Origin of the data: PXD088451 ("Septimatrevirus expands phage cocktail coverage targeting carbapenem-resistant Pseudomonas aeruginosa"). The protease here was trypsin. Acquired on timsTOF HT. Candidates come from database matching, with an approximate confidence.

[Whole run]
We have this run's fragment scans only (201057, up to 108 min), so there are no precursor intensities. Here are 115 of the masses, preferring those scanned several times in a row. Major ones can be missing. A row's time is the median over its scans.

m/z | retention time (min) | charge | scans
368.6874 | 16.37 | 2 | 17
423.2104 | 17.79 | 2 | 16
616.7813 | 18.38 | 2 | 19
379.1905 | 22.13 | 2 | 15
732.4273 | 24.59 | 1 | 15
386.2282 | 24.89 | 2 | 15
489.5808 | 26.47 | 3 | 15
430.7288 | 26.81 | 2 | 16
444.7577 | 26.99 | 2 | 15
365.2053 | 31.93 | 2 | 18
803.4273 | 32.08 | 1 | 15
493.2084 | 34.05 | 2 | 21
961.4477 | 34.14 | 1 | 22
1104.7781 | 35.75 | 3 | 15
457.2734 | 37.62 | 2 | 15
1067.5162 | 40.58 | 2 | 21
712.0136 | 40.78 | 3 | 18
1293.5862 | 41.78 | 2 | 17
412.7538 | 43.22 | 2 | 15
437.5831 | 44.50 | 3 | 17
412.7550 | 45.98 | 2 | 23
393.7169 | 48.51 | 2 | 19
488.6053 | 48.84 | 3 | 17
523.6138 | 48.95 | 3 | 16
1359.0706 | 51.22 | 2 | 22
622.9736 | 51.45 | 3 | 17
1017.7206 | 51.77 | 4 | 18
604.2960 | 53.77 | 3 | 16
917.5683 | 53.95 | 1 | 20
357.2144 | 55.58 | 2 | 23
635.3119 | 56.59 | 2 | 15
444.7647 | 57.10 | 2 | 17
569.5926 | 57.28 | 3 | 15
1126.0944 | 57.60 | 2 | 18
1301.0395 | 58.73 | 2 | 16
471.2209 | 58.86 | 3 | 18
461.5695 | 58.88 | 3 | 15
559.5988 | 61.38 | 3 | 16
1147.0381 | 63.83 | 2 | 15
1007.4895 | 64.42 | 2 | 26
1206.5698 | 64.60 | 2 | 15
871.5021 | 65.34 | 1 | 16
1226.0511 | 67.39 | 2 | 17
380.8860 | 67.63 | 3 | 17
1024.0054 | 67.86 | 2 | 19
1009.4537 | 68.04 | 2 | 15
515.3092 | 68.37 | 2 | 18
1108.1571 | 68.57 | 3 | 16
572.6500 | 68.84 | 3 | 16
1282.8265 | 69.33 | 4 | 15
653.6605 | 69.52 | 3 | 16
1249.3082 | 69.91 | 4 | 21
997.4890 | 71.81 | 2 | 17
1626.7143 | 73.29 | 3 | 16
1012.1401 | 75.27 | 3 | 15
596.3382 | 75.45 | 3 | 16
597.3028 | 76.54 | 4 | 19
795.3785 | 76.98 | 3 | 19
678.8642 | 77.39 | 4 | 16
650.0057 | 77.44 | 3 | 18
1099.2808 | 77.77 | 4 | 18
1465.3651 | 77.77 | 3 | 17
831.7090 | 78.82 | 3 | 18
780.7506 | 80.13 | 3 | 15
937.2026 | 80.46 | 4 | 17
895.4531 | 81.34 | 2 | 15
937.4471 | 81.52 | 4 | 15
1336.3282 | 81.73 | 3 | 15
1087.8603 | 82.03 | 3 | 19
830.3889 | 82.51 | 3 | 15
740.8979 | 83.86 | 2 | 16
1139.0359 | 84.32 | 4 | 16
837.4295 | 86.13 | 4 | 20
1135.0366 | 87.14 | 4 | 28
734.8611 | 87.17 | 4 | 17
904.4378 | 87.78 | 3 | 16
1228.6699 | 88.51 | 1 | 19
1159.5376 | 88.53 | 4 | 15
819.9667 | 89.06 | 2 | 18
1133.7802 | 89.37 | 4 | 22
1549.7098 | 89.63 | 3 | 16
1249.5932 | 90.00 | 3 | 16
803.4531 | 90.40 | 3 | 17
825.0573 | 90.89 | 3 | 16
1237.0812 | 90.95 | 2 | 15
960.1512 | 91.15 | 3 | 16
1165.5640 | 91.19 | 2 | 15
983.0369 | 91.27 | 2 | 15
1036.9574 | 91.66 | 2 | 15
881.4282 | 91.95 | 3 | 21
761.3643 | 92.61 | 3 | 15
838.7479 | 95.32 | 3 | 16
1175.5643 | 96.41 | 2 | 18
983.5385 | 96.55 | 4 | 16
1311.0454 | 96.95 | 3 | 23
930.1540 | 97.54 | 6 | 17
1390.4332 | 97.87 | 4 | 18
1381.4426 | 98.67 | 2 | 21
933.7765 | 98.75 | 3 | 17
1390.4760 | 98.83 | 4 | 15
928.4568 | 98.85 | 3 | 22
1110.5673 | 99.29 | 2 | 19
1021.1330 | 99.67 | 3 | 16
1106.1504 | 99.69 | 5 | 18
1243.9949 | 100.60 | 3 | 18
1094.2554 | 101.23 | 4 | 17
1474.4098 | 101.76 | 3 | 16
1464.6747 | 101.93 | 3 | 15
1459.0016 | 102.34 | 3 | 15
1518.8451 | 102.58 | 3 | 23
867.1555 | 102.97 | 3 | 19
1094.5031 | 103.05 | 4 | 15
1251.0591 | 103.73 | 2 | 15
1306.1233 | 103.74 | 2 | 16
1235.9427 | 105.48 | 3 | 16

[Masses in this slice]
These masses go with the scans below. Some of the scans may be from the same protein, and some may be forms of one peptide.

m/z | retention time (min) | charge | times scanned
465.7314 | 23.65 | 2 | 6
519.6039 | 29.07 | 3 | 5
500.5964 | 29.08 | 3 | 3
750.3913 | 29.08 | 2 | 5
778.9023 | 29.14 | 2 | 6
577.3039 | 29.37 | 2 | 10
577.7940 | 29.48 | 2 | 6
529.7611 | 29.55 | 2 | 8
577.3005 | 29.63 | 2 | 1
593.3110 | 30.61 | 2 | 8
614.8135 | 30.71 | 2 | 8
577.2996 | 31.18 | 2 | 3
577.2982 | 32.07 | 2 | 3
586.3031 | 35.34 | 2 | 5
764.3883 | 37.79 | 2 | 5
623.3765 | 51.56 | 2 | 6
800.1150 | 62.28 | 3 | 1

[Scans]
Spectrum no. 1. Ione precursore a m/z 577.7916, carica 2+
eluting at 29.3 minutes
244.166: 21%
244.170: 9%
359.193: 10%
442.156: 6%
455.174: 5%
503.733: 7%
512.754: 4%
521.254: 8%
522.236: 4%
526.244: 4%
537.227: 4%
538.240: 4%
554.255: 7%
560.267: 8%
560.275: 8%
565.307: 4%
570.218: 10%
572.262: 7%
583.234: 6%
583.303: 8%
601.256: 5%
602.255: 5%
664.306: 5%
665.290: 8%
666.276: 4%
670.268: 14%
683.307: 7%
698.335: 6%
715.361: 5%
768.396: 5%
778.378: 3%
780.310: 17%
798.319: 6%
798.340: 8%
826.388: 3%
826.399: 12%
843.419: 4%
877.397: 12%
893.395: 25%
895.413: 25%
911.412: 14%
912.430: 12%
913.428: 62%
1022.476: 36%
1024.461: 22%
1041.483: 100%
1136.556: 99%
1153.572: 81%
Top hit: IQSQDQ[-17.0265]IDPK - 60% / IQSQ[-17.0265]DQIDPK - 10% / something unlisted - 30%
Annotation for the leading candidate: 244.166 is y2; 359.193 is y3; 583.303 is y5; 698.335 is y6; 826.399 is y7; 913.428 is y8; 1041.483 is y9; 521.254 is y9(2+); 572.262 is b5; 683.307 is b6; 911.412 is b8; 565.307 is y5-H2O; 895.413 is y8-H2O; 1024.461 is y9-NH3; 554.255 is b5-H2O; 665.290 is b6-H2O; 666.276 is b6-NH3; 778.378 is b7-H2O; 893.395 is b8-H2O; 442.156 is int(SQDQ[-17.0265])

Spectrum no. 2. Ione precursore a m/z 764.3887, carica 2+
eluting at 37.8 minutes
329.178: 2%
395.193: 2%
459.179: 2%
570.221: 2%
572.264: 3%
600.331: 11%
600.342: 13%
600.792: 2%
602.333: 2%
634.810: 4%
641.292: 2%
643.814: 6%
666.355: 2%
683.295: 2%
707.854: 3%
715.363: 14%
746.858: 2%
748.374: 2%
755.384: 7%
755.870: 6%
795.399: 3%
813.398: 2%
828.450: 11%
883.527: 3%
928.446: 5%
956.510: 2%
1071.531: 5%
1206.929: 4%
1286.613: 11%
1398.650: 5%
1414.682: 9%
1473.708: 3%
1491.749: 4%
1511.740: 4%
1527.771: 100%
Top hit: IQSQDQIDPK[+27.9949]AEK - 80% / something unlisted - 20%
Annotation: 600.331 is y5; 715.363 is y6; 828.450 is y7; 956.510 is y8; 1071.531 is y9; 1286.613 is y11; 643.814 is y11(2+); 1414.682 is y12; 707.854 is y12(2+); 329.178 is b3; 572.264 is b5; 813.398 is b7; 928.446 is b8; 634.810 is y11-H2O(2+); 683.295 is b6-NH3; 795.399 is b7-H2O; 755.384 is prec-H2O(2+); 755.870 is prec-NH3(2+); 1527.771 is prec

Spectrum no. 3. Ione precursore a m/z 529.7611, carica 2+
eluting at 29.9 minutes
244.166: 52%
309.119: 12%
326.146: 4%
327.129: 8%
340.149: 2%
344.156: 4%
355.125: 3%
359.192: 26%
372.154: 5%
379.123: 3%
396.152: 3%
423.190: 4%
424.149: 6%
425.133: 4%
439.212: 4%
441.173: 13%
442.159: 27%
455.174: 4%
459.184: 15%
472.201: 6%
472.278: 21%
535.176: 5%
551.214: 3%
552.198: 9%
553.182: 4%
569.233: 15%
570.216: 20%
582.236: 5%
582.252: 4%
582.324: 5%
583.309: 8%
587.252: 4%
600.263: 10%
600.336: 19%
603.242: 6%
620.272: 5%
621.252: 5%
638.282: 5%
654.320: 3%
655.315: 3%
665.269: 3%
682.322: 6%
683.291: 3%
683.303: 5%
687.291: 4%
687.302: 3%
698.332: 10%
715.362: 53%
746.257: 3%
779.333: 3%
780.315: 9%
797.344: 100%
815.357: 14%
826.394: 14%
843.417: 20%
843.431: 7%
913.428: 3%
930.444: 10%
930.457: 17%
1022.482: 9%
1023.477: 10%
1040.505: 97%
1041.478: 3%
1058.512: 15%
Top hit: QSQDQIDPK - 99%
Annotation: 244.166 is y2; 359.192 is y3; 472.278 is y4; 600.336 is y5; 715.362 is y6; 843.417 is y7; 930.457 is y8; 344.156 is b3; 459.184 is b4; 587.252 is b5; 815.357 is b7; 582.324 is y5-H2O; 583.309 is y5-NH3; 698.332 is y6-NH3; 826.394 is y7-NH3; 913.428 is y8-NH3; 326.146 is b3-H2O; 327.129 is b3-NH3; 441.173 is b4-H2O; 442.159 is b4-NH3; 569.233 is b5-H2O; 570.216 is b5-NH3; 682.322 is b6-H2O; 683.303 is b6-NH3; 797.344 is b7-H2O; 1058.512 is prec; 372.154 is int(QDQ); 472.201 is int(DQID)

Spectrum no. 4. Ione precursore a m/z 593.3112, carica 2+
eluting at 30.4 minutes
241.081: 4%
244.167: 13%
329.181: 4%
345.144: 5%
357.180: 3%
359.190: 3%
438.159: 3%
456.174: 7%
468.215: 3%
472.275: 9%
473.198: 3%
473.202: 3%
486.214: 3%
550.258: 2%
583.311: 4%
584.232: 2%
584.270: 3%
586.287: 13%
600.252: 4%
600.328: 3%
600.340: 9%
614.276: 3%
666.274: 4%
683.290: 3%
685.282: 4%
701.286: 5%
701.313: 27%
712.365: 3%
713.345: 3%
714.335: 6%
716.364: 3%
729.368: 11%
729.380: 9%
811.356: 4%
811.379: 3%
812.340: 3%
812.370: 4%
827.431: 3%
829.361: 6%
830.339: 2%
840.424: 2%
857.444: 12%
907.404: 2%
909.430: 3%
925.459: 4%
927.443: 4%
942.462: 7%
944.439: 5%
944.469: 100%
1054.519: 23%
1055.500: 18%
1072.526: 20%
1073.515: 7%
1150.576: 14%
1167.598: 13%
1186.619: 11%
Top hit: no reliable match

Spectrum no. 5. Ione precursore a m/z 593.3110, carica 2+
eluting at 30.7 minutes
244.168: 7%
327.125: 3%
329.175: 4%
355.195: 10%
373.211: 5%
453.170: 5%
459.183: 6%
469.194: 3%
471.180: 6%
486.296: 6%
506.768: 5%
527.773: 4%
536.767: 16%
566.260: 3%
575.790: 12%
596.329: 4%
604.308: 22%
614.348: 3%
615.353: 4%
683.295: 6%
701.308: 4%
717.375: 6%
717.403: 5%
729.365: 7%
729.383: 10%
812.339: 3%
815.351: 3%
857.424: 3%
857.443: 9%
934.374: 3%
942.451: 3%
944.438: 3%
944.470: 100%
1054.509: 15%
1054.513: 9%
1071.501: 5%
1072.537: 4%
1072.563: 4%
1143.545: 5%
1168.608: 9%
Top hit: no peptide assigned

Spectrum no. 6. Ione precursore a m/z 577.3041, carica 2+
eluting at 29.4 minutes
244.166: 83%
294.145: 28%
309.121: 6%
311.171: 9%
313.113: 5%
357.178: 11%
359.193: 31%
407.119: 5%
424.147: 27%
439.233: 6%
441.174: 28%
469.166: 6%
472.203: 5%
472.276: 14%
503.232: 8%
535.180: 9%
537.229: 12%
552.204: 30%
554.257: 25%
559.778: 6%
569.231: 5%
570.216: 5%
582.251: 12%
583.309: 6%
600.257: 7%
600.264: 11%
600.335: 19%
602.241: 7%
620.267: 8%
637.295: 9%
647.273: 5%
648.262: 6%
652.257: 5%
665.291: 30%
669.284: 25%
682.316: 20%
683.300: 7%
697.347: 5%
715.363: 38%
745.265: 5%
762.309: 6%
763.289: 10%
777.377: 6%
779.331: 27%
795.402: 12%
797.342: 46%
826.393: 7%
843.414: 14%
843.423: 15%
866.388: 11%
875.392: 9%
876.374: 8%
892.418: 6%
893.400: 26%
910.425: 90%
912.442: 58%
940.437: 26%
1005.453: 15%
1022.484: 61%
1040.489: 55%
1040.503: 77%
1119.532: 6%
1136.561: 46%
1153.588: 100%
Relative to scan 3, the neutral mass is about 95.09 Da heavier. Recurring here: that scan's y2, y3, y4, y5, y6 and y7. Moved by the same mass: that scan's b3 to 439.233 (b4 here), b4 to 554.257 (b5 here), b7 to 910.425 (b8 here).
Top hit: IQS[-18.0106]QDQIDPK - 90%
Annotation: 244.166 is y2; 359.193 is y3; 472.276 is y4; 600.335 is y5; 715.363 is y6; 843.423 is y7; 912.442 is y8; 1040.503 is y9; 311.171 is b3; 439.233 is b4; 554.257 is b5; 682.316 is b6; 795.402 is b7; 910.425 is b8; 583.309 is y5-NH3; 697.347 is y6-H2O; 826.393 is y7-NH3; 1022.484 is y9-H2O; 294.145 is b3-NH3; 537.229 is b5-NH3; 665.291 is b6-NH3; 892.418 is b8-H2O; 893.400 is b8-NH3; 1153.588 is prec; 313.113 is int(S[-18.0106]QD); 357.178 is int(DQI); 441.174 is int(QS[-18.0106]QD); 472.203 is int(DQID)

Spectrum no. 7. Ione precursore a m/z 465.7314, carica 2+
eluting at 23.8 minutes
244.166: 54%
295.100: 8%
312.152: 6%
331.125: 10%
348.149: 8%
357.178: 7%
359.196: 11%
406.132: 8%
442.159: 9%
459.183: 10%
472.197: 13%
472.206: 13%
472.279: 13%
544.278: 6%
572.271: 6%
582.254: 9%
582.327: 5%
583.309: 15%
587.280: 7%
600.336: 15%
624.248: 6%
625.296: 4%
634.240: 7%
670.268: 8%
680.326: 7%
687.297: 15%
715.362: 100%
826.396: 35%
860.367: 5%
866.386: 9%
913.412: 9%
Against scan 3, this peptide measures about 128.06 Da lighter. Recurring here: that scan's y2, y3, y4, y5 and y6. Moved by the same mass: that scan's b4 to 331.125 (b3 here), b5 to 459.183 (b4 here), b7 to 687.297 (b6 here).
Top hit: SQDQIDPK - 99%
Annotation: 244.166 is y2; 359.196 is y3; 472.279 is y4; 600.336 is y5; 715.362 is y6; 331.125 is b3; 459.183 is b4; 572.271 is b5; 687.297 is b6; 582.327 is y5-H2O; 583.309 is y5-NH3; 826.396 is y7-NH3; 442.159 is b4-NH3; 670.268 is b6-NH3; 357.178 is int(DQI); 472.206 is int(DQID)

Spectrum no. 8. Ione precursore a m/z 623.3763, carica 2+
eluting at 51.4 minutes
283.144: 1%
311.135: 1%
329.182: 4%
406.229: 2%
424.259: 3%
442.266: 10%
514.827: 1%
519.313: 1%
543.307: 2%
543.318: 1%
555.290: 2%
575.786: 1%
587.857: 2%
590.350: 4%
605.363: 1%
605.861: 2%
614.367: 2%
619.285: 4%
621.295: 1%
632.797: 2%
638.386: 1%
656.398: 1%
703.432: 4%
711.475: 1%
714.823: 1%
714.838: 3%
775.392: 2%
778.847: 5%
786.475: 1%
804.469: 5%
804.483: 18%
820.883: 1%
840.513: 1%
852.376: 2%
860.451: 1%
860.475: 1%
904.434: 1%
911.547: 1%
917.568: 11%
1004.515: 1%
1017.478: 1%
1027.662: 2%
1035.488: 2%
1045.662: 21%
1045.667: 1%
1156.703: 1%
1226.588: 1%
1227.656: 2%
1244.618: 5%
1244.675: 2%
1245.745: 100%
Top hit: AEKITLALATSK - 99%
Annotation: 406.229 is y4; 519.313 is y5; 590.350 is y6; 703.432 is y7; 804.483 is y8; 917.568 is y9; 1045.662 is y10; 587.857 is y11(2+); 329.182 is b3; 442.266 is b4; 543.318 is b5; 656.398 is b6; 840.513 is b8; 911.547 is b9; 786.475 is y8-H2O; 514.827 is y10-NH3(2+); 1156.703 is y11-H2O; 424.259 is b4-H2O; 638.386 is b6-H2O; 614.367 is prec-H2O(2+); 1245.745 is prec

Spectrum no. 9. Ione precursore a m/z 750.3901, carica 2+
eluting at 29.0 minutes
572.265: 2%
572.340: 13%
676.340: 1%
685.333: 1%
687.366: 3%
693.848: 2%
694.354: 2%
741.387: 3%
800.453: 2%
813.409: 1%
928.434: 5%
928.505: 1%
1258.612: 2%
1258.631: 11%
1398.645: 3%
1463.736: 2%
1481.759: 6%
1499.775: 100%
Top hit: IQSQDQIDPKAEK - 99%
Annotation: 572.340 is y5; 687.366 is y6; 800.453 is y7; 928.505 is y8; 1258.631 is y11; 693.848 is y12(2+); 572.265 is b5; 813.409 is b7; 928.434 is b8; 685.333 is y12-NH3(2+); 741.387 is prec-H2O(2+); 1499.775 is prec; 694.354 is y12(2+)+i

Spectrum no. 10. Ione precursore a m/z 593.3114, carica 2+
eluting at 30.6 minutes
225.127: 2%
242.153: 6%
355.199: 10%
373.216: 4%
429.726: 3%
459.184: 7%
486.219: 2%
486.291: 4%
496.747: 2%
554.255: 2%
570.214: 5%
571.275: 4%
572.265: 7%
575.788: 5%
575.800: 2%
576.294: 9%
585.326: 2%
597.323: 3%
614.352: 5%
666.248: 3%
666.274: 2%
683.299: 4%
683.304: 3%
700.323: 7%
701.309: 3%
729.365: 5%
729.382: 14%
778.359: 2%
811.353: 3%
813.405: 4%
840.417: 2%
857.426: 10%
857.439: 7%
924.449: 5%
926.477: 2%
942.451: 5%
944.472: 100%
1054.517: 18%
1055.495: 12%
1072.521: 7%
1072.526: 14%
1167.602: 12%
Top hit: no confident match

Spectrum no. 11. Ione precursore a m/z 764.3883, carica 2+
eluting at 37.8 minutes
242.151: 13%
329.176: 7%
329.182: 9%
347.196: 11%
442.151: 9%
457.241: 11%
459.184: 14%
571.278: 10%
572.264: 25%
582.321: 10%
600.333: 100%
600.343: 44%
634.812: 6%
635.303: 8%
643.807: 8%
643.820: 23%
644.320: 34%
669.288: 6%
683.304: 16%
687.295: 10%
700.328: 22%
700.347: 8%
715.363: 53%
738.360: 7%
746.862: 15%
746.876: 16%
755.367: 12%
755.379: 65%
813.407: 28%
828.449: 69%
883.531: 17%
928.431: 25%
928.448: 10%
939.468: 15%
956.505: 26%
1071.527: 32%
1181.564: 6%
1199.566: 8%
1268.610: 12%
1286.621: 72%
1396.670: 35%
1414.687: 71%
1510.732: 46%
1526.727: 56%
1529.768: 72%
Against scan 9, this peptide measures about 28.00 Da heavier. Shared peaks include that scan's b5, b7 and b8. Moved by the same mass: scan 9's y5 to 600.333, y6 to 715.363, y7 to 828.449, y8 to 956.505, y11 to 1286.621.
Top hit: IQSQDQIDPK[+27.9949]AEK - 80% / something unlisted - 20%
Annotation: 347.196 is y3; 600.333 is y5; 715.363 is y6; 828.449 is y7; 956.505 is y8; 1071.527 is y9; 1286.621 is y11; 643.820 is y11(2+); 1414.687 is y12; 242.151 is b2; 329.182 is b3; 457.241 is b4; 572.264 is b5; 700.328 is b6; 813.407 is b7; 928.431 is b8; 1181.564 is b10; 582.321 is y5-H2O; 939.468 is y8-NH3; 1268.610 is y11-H2O; 634.812 is y11-H2O(2+); 635.303 is y11-NH3(2+); 1396.670 is y12-H2O; 683.304 is b6-NH3; 755.379 is prec-H2O(2+); 459.184 is int(QSQD); 644.320 is y11(2+)+i

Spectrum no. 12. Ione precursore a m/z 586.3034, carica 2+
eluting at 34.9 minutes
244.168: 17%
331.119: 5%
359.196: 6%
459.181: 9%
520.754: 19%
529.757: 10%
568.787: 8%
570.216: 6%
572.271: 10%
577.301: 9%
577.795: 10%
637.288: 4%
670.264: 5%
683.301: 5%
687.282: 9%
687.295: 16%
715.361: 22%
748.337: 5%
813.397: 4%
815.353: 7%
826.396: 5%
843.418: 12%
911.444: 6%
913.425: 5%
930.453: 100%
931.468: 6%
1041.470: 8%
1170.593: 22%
Against scan 6, this peptide measures about 18.00 Da heavier. Recurring here: that scan's y2, y3, y6 and y7. Moved by the same mass: that scan's b7 to 813.397, y8 to 930.453.
Top hit: IQSQDQIDPK - 99%
Annotation: 244.168 is y2; 359.196 is y3; 715.361 is y6; 843.418 is y7; 930.453 is y8; 529.757 is y9(2+); 572.271 is b5; 813.397 is b7; 826.396 is y7-NH3; 913.425 is y8-NH3; 1041.470 is y9-NH3; 520.754 is y9-H2O(2+); 683.301 is b6-NH3; 577.301 is prec-H2O(2+); 577.795 is prec-NH3(2+); 459.181 is int(QSQD)

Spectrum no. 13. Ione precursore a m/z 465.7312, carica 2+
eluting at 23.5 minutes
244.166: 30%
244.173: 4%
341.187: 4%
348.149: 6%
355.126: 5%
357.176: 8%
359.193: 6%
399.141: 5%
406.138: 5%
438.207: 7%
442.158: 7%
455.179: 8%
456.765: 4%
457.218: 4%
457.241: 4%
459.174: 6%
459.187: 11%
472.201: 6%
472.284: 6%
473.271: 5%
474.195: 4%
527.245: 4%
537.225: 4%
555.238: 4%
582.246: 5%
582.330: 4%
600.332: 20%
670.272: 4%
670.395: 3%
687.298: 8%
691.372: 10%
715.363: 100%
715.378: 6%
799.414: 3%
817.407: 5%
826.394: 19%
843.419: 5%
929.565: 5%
The same precursor as scan 7 and at about the same time. The peaks in common include that scan's b4, b6, y2, y3, y4, y5 and y6.
Top hit: SQDQIDPK - 99%
Annotation: 244.166 is y2; 359.193 is y3; 472.284 is y4; 600.332 is y5; 715.363 is y6; 843.419 is y7; 459.187 is b4; 687.298 is b6; 341.187 is y3-H2O; 582.330 is y5-H2O; 826.394 is y7-NH3; 442.158 is b4-NH3; 555.238 is b5-NH3; 670.272 is b6-NH3; 457.218 is prec-NH3(2+); 357.176 is int(DQI)

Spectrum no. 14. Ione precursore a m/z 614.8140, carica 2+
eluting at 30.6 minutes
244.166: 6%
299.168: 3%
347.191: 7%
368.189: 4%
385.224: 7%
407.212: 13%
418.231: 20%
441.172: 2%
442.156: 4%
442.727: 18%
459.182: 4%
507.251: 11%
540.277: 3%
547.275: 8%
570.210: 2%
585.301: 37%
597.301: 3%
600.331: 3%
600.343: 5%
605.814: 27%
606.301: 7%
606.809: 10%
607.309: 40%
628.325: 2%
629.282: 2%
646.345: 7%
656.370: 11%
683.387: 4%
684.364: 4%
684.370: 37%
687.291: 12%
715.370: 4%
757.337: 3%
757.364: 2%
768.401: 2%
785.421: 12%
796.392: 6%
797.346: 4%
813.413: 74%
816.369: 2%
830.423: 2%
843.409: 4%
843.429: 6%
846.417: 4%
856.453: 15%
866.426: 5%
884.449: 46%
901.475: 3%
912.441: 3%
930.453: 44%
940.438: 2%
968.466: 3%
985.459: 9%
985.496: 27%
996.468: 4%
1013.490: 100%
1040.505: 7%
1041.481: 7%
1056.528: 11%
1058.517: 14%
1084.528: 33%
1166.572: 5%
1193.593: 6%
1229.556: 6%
Against scan 12, the neutral mass is about 57.02 Da heavier. The peaks in common include scan 12's y2, y6, y7 and y8. Shifted by that mass: that scan's b5 to 629.282.
Top hit: [+57.0215]-IQSQDQIDPK - 85% / something unlisted - 15%
Annotation: 244.166 is y2; 600.331 is y5; 715.370 is y6; 843.429 is y7; 930.453 is y8; 1058.517 is y9; 299.168 is b2; 629.282 is b5; 757.337 is b6; 985.459 is b8; 912.441 is y8-H2O; 1040.505 is y9-H2O; 1041.481 is y9-NH3; 368.189 is b3-H2O; 605.814 is prec-H2O(2+); 606.301 is prec-NH3(2+)

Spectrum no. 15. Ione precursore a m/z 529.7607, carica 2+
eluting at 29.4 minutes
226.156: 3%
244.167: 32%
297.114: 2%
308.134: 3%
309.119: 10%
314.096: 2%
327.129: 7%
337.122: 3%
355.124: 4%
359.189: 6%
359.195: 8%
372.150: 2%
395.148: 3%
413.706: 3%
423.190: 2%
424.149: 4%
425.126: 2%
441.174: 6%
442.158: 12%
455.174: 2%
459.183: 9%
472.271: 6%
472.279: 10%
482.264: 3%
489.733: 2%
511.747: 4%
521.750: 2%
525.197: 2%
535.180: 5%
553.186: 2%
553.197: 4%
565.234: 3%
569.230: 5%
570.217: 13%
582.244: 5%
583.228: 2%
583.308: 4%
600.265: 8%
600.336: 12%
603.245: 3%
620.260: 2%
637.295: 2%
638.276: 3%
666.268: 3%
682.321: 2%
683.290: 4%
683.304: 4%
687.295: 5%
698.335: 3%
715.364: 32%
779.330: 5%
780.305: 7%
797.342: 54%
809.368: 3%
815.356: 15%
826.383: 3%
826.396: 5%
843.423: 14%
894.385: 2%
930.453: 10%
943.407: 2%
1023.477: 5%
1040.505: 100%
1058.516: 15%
The same precursor as scan 3. The peaks in common include that scan's b7, y2, y3, y4, y5, y6, y7 and y8.
Top hit: QSQDQIDPK - 99%
Annotation: 244.167 is y2; 359.195 is y3; 472.279 is y4; 600.336 is y5; 715.364 is y6; 843.423 is y7; 930.453 is y8; 459.183 is b4; 815.356 is b7; 226.156 is y2-H2O; 583.308 is y5-NH3; 698.335 is y6-NH3; 826.396 is y7-NH3; 413.706 is y7-NH3(2+); 327.129 is b3-NH3; 441.174 is b4-H2O; 442.158 is b4-NH3; 569.230 is b5-H2O; 570.217 is b5-NH3; 682.321 is b6-H2O; 683.304 is b6-NH3; 797.342 is b7-H2O; 1058.516 is prec; 372.150 is int(QDQ)

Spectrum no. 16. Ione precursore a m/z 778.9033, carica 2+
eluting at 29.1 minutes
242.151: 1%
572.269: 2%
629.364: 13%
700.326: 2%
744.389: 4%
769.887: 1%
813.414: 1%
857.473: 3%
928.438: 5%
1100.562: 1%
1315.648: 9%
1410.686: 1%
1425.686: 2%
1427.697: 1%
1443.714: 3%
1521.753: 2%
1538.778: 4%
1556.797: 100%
Compared with scan 9, this peptide measures about 57.03 Da heavier. Shared peaks include that scan's b5, b7 and b8. Shifted by that mass: that scan's y5 to 629.364, y6 to 744.389, y7 to 857.473, y11 to 1315.648.
Top hit: IQSQDQIDPK[+57.0215]AEK - 65% / IQSQDQIDPKAE[+57.0215]K - 5% / something unlisted - 30%
Annotation for the leading candidate: 629.364 is y5; 744.389 is y6; 857.473 is y7; 1100.562 is y9; 1315.648 is y11; 1443.714 is y12; 242.151 is b2; 572.269 is b5; 700.326 is b6; 813.414 is b7; 928.438 is b8; 1410.686 is b12; 1425.686 is y12-H2O; 769.887 is prec-H2O(2+); 1556.797 is prec

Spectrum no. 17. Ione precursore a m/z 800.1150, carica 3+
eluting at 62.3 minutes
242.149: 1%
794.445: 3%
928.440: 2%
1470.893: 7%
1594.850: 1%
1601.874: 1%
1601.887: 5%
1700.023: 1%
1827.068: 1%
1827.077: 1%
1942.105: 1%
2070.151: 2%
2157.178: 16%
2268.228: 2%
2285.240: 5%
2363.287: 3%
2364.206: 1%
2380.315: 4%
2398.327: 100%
Against scan 9, this peptide measures about 898.56 Da heavier. Shared peaks include scan 9's b8. Moved by the same mass: scan 9's y5 to 1470.893 (y14 here), y8 to 1827.068 (y17 here), y11 to 2157.178 (y20 here).
Top hit: IQSQDQIDPKAEKITLALATSK - 90%
Annotation: 1470.893 is y14; 1827.068 is y17; 1942.105 is y18; 2070.151 is y19; 2157.178 is y20; 2285.240 is y21; 242.149 is b2; 928.440 is b8; 1594.850 is b14; 2268.228 is y21-NH3; 794.445 is prec-NH3(3+); 2398.327 is prec

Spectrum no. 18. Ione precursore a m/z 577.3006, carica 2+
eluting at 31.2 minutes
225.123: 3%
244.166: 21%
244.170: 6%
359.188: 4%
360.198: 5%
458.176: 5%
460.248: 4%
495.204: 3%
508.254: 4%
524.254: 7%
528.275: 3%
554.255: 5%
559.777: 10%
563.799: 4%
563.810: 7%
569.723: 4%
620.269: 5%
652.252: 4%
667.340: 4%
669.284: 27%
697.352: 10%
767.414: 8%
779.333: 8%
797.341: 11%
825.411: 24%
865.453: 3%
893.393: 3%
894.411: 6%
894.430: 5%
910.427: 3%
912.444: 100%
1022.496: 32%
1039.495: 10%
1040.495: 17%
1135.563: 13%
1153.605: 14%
The same precursor as scan 6, but 2 min later. A modification may sit on another residue here, which would move the fragments between the two sites. The peaks in common include that scan's b5, b8, y2, y8 and y9.
Top hit: IQSQD[-18.0106]QIDPK - 85% / something unlisted - 15%
Annotation: 244.166 is y2; 697.352 is y6; 825.411 is y7; 912.444 is y8; 1040.495 is y9; 554.255 is b5; 910.427 is b8; 894.430 is y8-H2O; 1022.496 is y9-H2O; 225.123 is b2-NH3; 893.393 is b8-NH3

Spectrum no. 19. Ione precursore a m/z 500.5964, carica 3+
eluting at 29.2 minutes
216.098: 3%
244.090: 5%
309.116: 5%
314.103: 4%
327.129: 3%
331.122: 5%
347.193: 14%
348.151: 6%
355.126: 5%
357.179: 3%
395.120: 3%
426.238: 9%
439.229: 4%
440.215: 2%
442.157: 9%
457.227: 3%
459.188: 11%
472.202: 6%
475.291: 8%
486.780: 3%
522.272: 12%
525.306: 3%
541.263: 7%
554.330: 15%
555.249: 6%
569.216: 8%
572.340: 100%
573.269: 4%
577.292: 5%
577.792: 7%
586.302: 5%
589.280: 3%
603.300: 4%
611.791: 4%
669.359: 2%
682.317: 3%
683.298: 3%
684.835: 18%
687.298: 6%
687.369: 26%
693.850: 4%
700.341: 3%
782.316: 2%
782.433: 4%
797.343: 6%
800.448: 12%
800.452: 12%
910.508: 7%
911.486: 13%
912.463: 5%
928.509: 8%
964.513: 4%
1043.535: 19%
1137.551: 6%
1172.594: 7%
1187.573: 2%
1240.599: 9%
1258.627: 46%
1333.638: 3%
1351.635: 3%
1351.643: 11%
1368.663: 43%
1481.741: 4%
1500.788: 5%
The same neutral mass as scan 9, at another charge and at about the same time. Recurring here: scan 9's y5, y6, y7, y8, y11 and y12(2+).
Top hit: IQSQDQIDPKAEK - 99%
Annotation: 347.193 is y3; 475.291 is y4; 572.340 is y5; 687.369 is y6; 800.452 is y7; 928.509 is y8; 1043.535 is y9; 522.272 is y9(2+); 586.302 is y10(2+); 1258.627 is y11; 693.850 is y12(2+); 577.292 is b10(2+); 554.330 is y5-H2O; 669.359 is y6-H2O; 782.433 is y7-H2O; 910.508 is y8-H2O; 911.486 is y8-NH3; 577.792 is y10-NH3(2+); 684.835 is y12-H2O(2+); 439.229 is b4-H2O; 440.215 is b4-NH3; 682.317 is b6-H2O; 683.298 is b6-NH3; 216.098 is int(QS); 331.122 is int(SQD); 357.179 is int(DQI); 426.238 is int(PKAE); 472.202 is int(DQID)

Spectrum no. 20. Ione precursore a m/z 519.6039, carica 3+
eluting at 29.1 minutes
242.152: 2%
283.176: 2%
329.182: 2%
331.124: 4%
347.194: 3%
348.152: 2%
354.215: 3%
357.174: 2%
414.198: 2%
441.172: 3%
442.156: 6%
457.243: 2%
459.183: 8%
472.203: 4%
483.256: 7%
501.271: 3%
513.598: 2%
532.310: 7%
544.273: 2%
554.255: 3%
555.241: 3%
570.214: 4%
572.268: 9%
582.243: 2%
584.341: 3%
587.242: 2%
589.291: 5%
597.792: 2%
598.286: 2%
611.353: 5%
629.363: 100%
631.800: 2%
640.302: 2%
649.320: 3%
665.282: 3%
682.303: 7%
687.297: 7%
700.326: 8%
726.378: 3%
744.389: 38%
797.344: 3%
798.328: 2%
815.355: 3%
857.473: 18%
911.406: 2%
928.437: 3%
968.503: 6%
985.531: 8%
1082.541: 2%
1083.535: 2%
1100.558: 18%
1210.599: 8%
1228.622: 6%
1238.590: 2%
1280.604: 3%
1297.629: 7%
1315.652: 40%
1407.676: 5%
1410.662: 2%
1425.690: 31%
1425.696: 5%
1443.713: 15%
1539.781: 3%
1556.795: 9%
Relative to scan 19, the neutral mass is about 57.02 Da heavier. Shared peaks include scan 19's y3. Shifted by that mass: scan 19's y4 to 532.310, y5 to 629.363, y6 to 744.389, y7 to 857.473, y8 to 985.531.
Top hit: IQSQDQIDPK[+57.0215]AEK - 90%
Annotation: 347.194 is y3; 532.310 is y4; 629.363 is y5; 744.389 is y6; 857.473 is y7; 985.531 is y8; 1100.558 is y9; 1228.622 is y10; 1315.652 is y11; 1443.713 is y12; 242.152 is b2; 329.182 is b3; 457.243 is b4; 572.268 is b5; 700.326 is b6; 928.437 is b8; 1210.599 is b10; 611.353 is y5-H2O; 726.378 is y6-H2O; 968.503 is y8-NH3; 1082.541 is y9-H2O; 1083.535 is y9-NH3; 1297.629 is y11-H2O; 649.320 is y11-H2O(2+); 1425.696 is y12-H2O; 554.255 is b5-H2O; 555.241 is b5-NH3; 911.406 is b8-NH3; 544.273 is a5; 513.598 is prec-H2O(3+); 1556.795 is prec; 283.176 is int(PK[+57.0215]); 331.124 is int(SQD); 354.215 is int(PK[+57.0215]A); 459.183 is int(QSQD); 472.203 is int(DQID); 483.256 is int(PK[+57.0215]AE)

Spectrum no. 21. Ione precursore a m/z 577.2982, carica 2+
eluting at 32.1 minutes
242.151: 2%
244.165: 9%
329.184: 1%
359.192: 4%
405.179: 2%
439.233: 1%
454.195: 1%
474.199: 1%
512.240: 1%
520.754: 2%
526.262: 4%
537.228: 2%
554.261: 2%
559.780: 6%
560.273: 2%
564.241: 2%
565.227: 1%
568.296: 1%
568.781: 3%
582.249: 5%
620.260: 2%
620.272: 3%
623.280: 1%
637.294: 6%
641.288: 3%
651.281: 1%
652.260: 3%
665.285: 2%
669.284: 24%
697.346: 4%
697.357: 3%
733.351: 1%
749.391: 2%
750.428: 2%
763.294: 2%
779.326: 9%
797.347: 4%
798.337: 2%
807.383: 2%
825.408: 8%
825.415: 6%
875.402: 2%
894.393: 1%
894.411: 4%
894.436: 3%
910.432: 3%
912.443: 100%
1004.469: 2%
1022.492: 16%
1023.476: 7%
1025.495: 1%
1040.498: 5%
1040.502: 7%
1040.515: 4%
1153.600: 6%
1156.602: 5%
The same precursor as scan 18. The peaks in common include that scan's b5, b8, y2, y6, y7, y8 and y9.
Top hit: IQSQD[-18.0106]QIDPK - 90%
Annotation: 244.165 is y2; 359.192 is y3; 697.357 is y6; 825.408 is y7; 912.443 is y8; 1040.502 is y9; 520.754 is y9(2+); 242.151 is b2; 329.184 is b3; 554.261 is b5; 910.432 is b8; 894.436 is y8-H2O; 1022.492 is y9-H2O; 1023.476 is y9-NH3; 512.240 is y9-NH3(2+); 439.233 is b4-H2O; 537.228 is b5-NH3; 665.285 is b6-NH3; 526.262 is a5; 568.296 is prec-H2O(2+); 568.781 is prec-NH3(2+); 454.195 is int(D[-18.0106]QID)

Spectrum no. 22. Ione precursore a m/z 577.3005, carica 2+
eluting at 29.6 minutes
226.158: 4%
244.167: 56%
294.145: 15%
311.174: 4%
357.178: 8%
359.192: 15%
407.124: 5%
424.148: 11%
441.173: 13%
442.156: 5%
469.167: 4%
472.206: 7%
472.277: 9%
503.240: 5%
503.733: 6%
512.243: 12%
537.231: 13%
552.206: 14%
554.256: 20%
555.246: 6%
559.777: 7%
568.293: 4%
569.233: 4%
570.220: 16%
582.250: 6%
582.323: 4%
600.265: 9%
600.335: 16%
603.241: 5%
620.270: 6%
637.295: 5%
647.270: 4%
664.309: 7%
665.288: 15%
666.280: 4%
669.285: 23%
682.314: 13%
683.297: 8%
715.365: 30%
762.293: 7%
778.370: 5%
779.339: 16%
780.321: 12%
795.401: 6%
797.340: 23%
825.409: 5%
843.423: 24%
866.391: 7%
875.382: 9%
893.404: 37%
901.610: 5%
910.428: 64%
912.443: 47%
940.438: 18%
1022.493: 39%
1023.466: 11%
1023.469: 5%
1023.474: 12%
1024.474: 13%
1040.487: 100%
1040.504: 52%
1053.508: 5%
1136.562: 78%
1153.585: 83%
Same precursor as scan 18, but 2 min earlier. A modification may sit on another residue here, which would move the fragments between the two sites. Shared peaks include that scan's b5, b8, y2, y8 and y9.
Top hit: IQS[-18.0106]QDQIDPK - 90%
Annotation: 244.167 is y2; 359.192 is y3; 472.277 is y4; 600.335 is y5; 715.365 is y6; 843.423 is y7; 912.443 is y8; 1040.504 is y9; 311.174 is b3; 554.256 is b5; 682.314 is b6; 795.401 is b7; 910.428 is b8; 582.323 is y5-H2O; 825.409 is y7-H2O; 1022.493 is y9-H2O; 1023.474 is y9-NH3; 512.243 is y9-NH3(2+); 294.145 is b3-NH3; 537.231 is b5-NH3; 664.309 is b6-H2O; 665.288 is b6-NH3; 778.370 is b7-NH3; 893.404 is b8-NH3; 568.293 is prec-H2O(2+); 1153.585 is prec; 357.178 is int(DQI); 441.173 is int(QS[-18.0106]QD); 472.206 is int(DQID); 1024.474 is y9-NH3+i

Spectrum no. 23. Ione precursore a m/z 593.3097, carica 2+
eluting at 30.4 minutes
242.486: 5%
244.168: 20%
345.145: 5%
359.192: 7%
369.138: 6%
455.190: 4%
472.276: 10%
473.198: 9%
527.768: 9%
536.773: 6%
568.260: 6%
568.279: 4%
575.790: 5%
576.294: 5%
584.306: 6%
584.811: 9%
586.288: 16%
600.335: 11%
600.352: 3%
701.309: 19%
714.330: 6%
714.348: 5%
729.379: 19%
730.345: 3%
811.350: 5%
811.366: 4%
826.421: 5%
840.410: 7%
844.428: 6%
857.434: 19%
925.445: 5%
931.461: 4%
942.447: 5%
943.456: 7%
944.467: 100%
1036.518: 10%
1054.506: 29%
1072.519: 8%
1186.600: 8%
Top hit: no reliable match

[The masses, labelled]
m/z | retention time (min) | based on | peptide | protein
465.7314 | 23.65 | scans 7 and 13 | SQDQIDPK | Capsid and scaffold protein (A0A6M4B771)
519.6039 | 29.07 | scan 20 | IQSQDQIDPK[+57.0215]AEK | Capsid and scaffold protein (A0A6M4B771)
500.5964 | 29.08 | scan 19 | IQSQDQIDPKAEK | Capsid and scaffold protein (A0A6M4B771)
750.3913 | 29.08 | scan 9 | IQSQDQIDPKAEK | Capsid and scaffold protein (A0A6M4B771)
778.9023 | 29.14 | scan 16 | IQSQDQIDPK[+57.0215]AEK (uncertain) | Capsid and scaffold protein (A0A6M4B771), if the peptide is right
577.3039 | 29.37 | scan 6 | IQS[-18.0106]QDQIDPK | Capsid and scaffold protein (A0A6M4B771)
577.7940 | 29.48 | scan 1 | IQSQDQ[-17.0265]IDPK (uncertain) | Capsid and scaffold protein (A0A6M4B771), if the peptide is right
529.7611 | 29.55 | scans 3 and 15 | QSQDQIDPK | Capsid and scaffold protein (A0A6M4B771)
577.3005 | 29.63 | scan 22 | IQS[-18.0106]QDQIDPK | Capsid and scaffold protein (A0A6M4B771)
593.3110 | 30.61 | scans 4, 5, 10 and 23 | unlabelled | -
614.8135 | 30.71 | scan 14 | [+57.0215]-IQSQDQIDPK | Capsid and scaffold protein (A0A6M4B771)
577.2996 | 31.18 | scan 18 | IQSQD[-18.0106]QIDPK | Capsid and scaffold protein (A0A6M4B771)
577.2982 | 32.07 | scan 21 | IQSQD[-18.0106]QIDPK | Capsid and scaffold protein (A0A6M4B771)
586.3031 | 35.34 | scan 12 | IQSQDQIDPK | Capsid and scaffold protein (A0A6M4B771)
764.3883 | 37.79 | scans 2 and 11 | IQSQDQIDPK[+27.9949]AEK (uncertain) | Capsid and scaffold protein (A0A6M4B771), if the peptide is right
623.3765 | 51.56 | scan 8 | AEKITLALATSK | Capsid and scaffold protein (A0A6M4B771)
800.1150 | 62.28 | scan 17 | IQSQDQIDPKAEKITLALATSK | Capsid and scaffold protein (A0A6M4B771)

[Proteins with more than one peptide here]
- Scans 3, 6, 7, 8, 9, 12, 13, 14, 15, 17, 18, 19, 20, 21 and 22: 6 peptides of Capsid and scaffold protein (A0A6M4B771, Pseudomonas phage Epa15). These scans cover residues 248-269 of its 382 residues. Scans 1, 2, 11 and 16 may belong here too.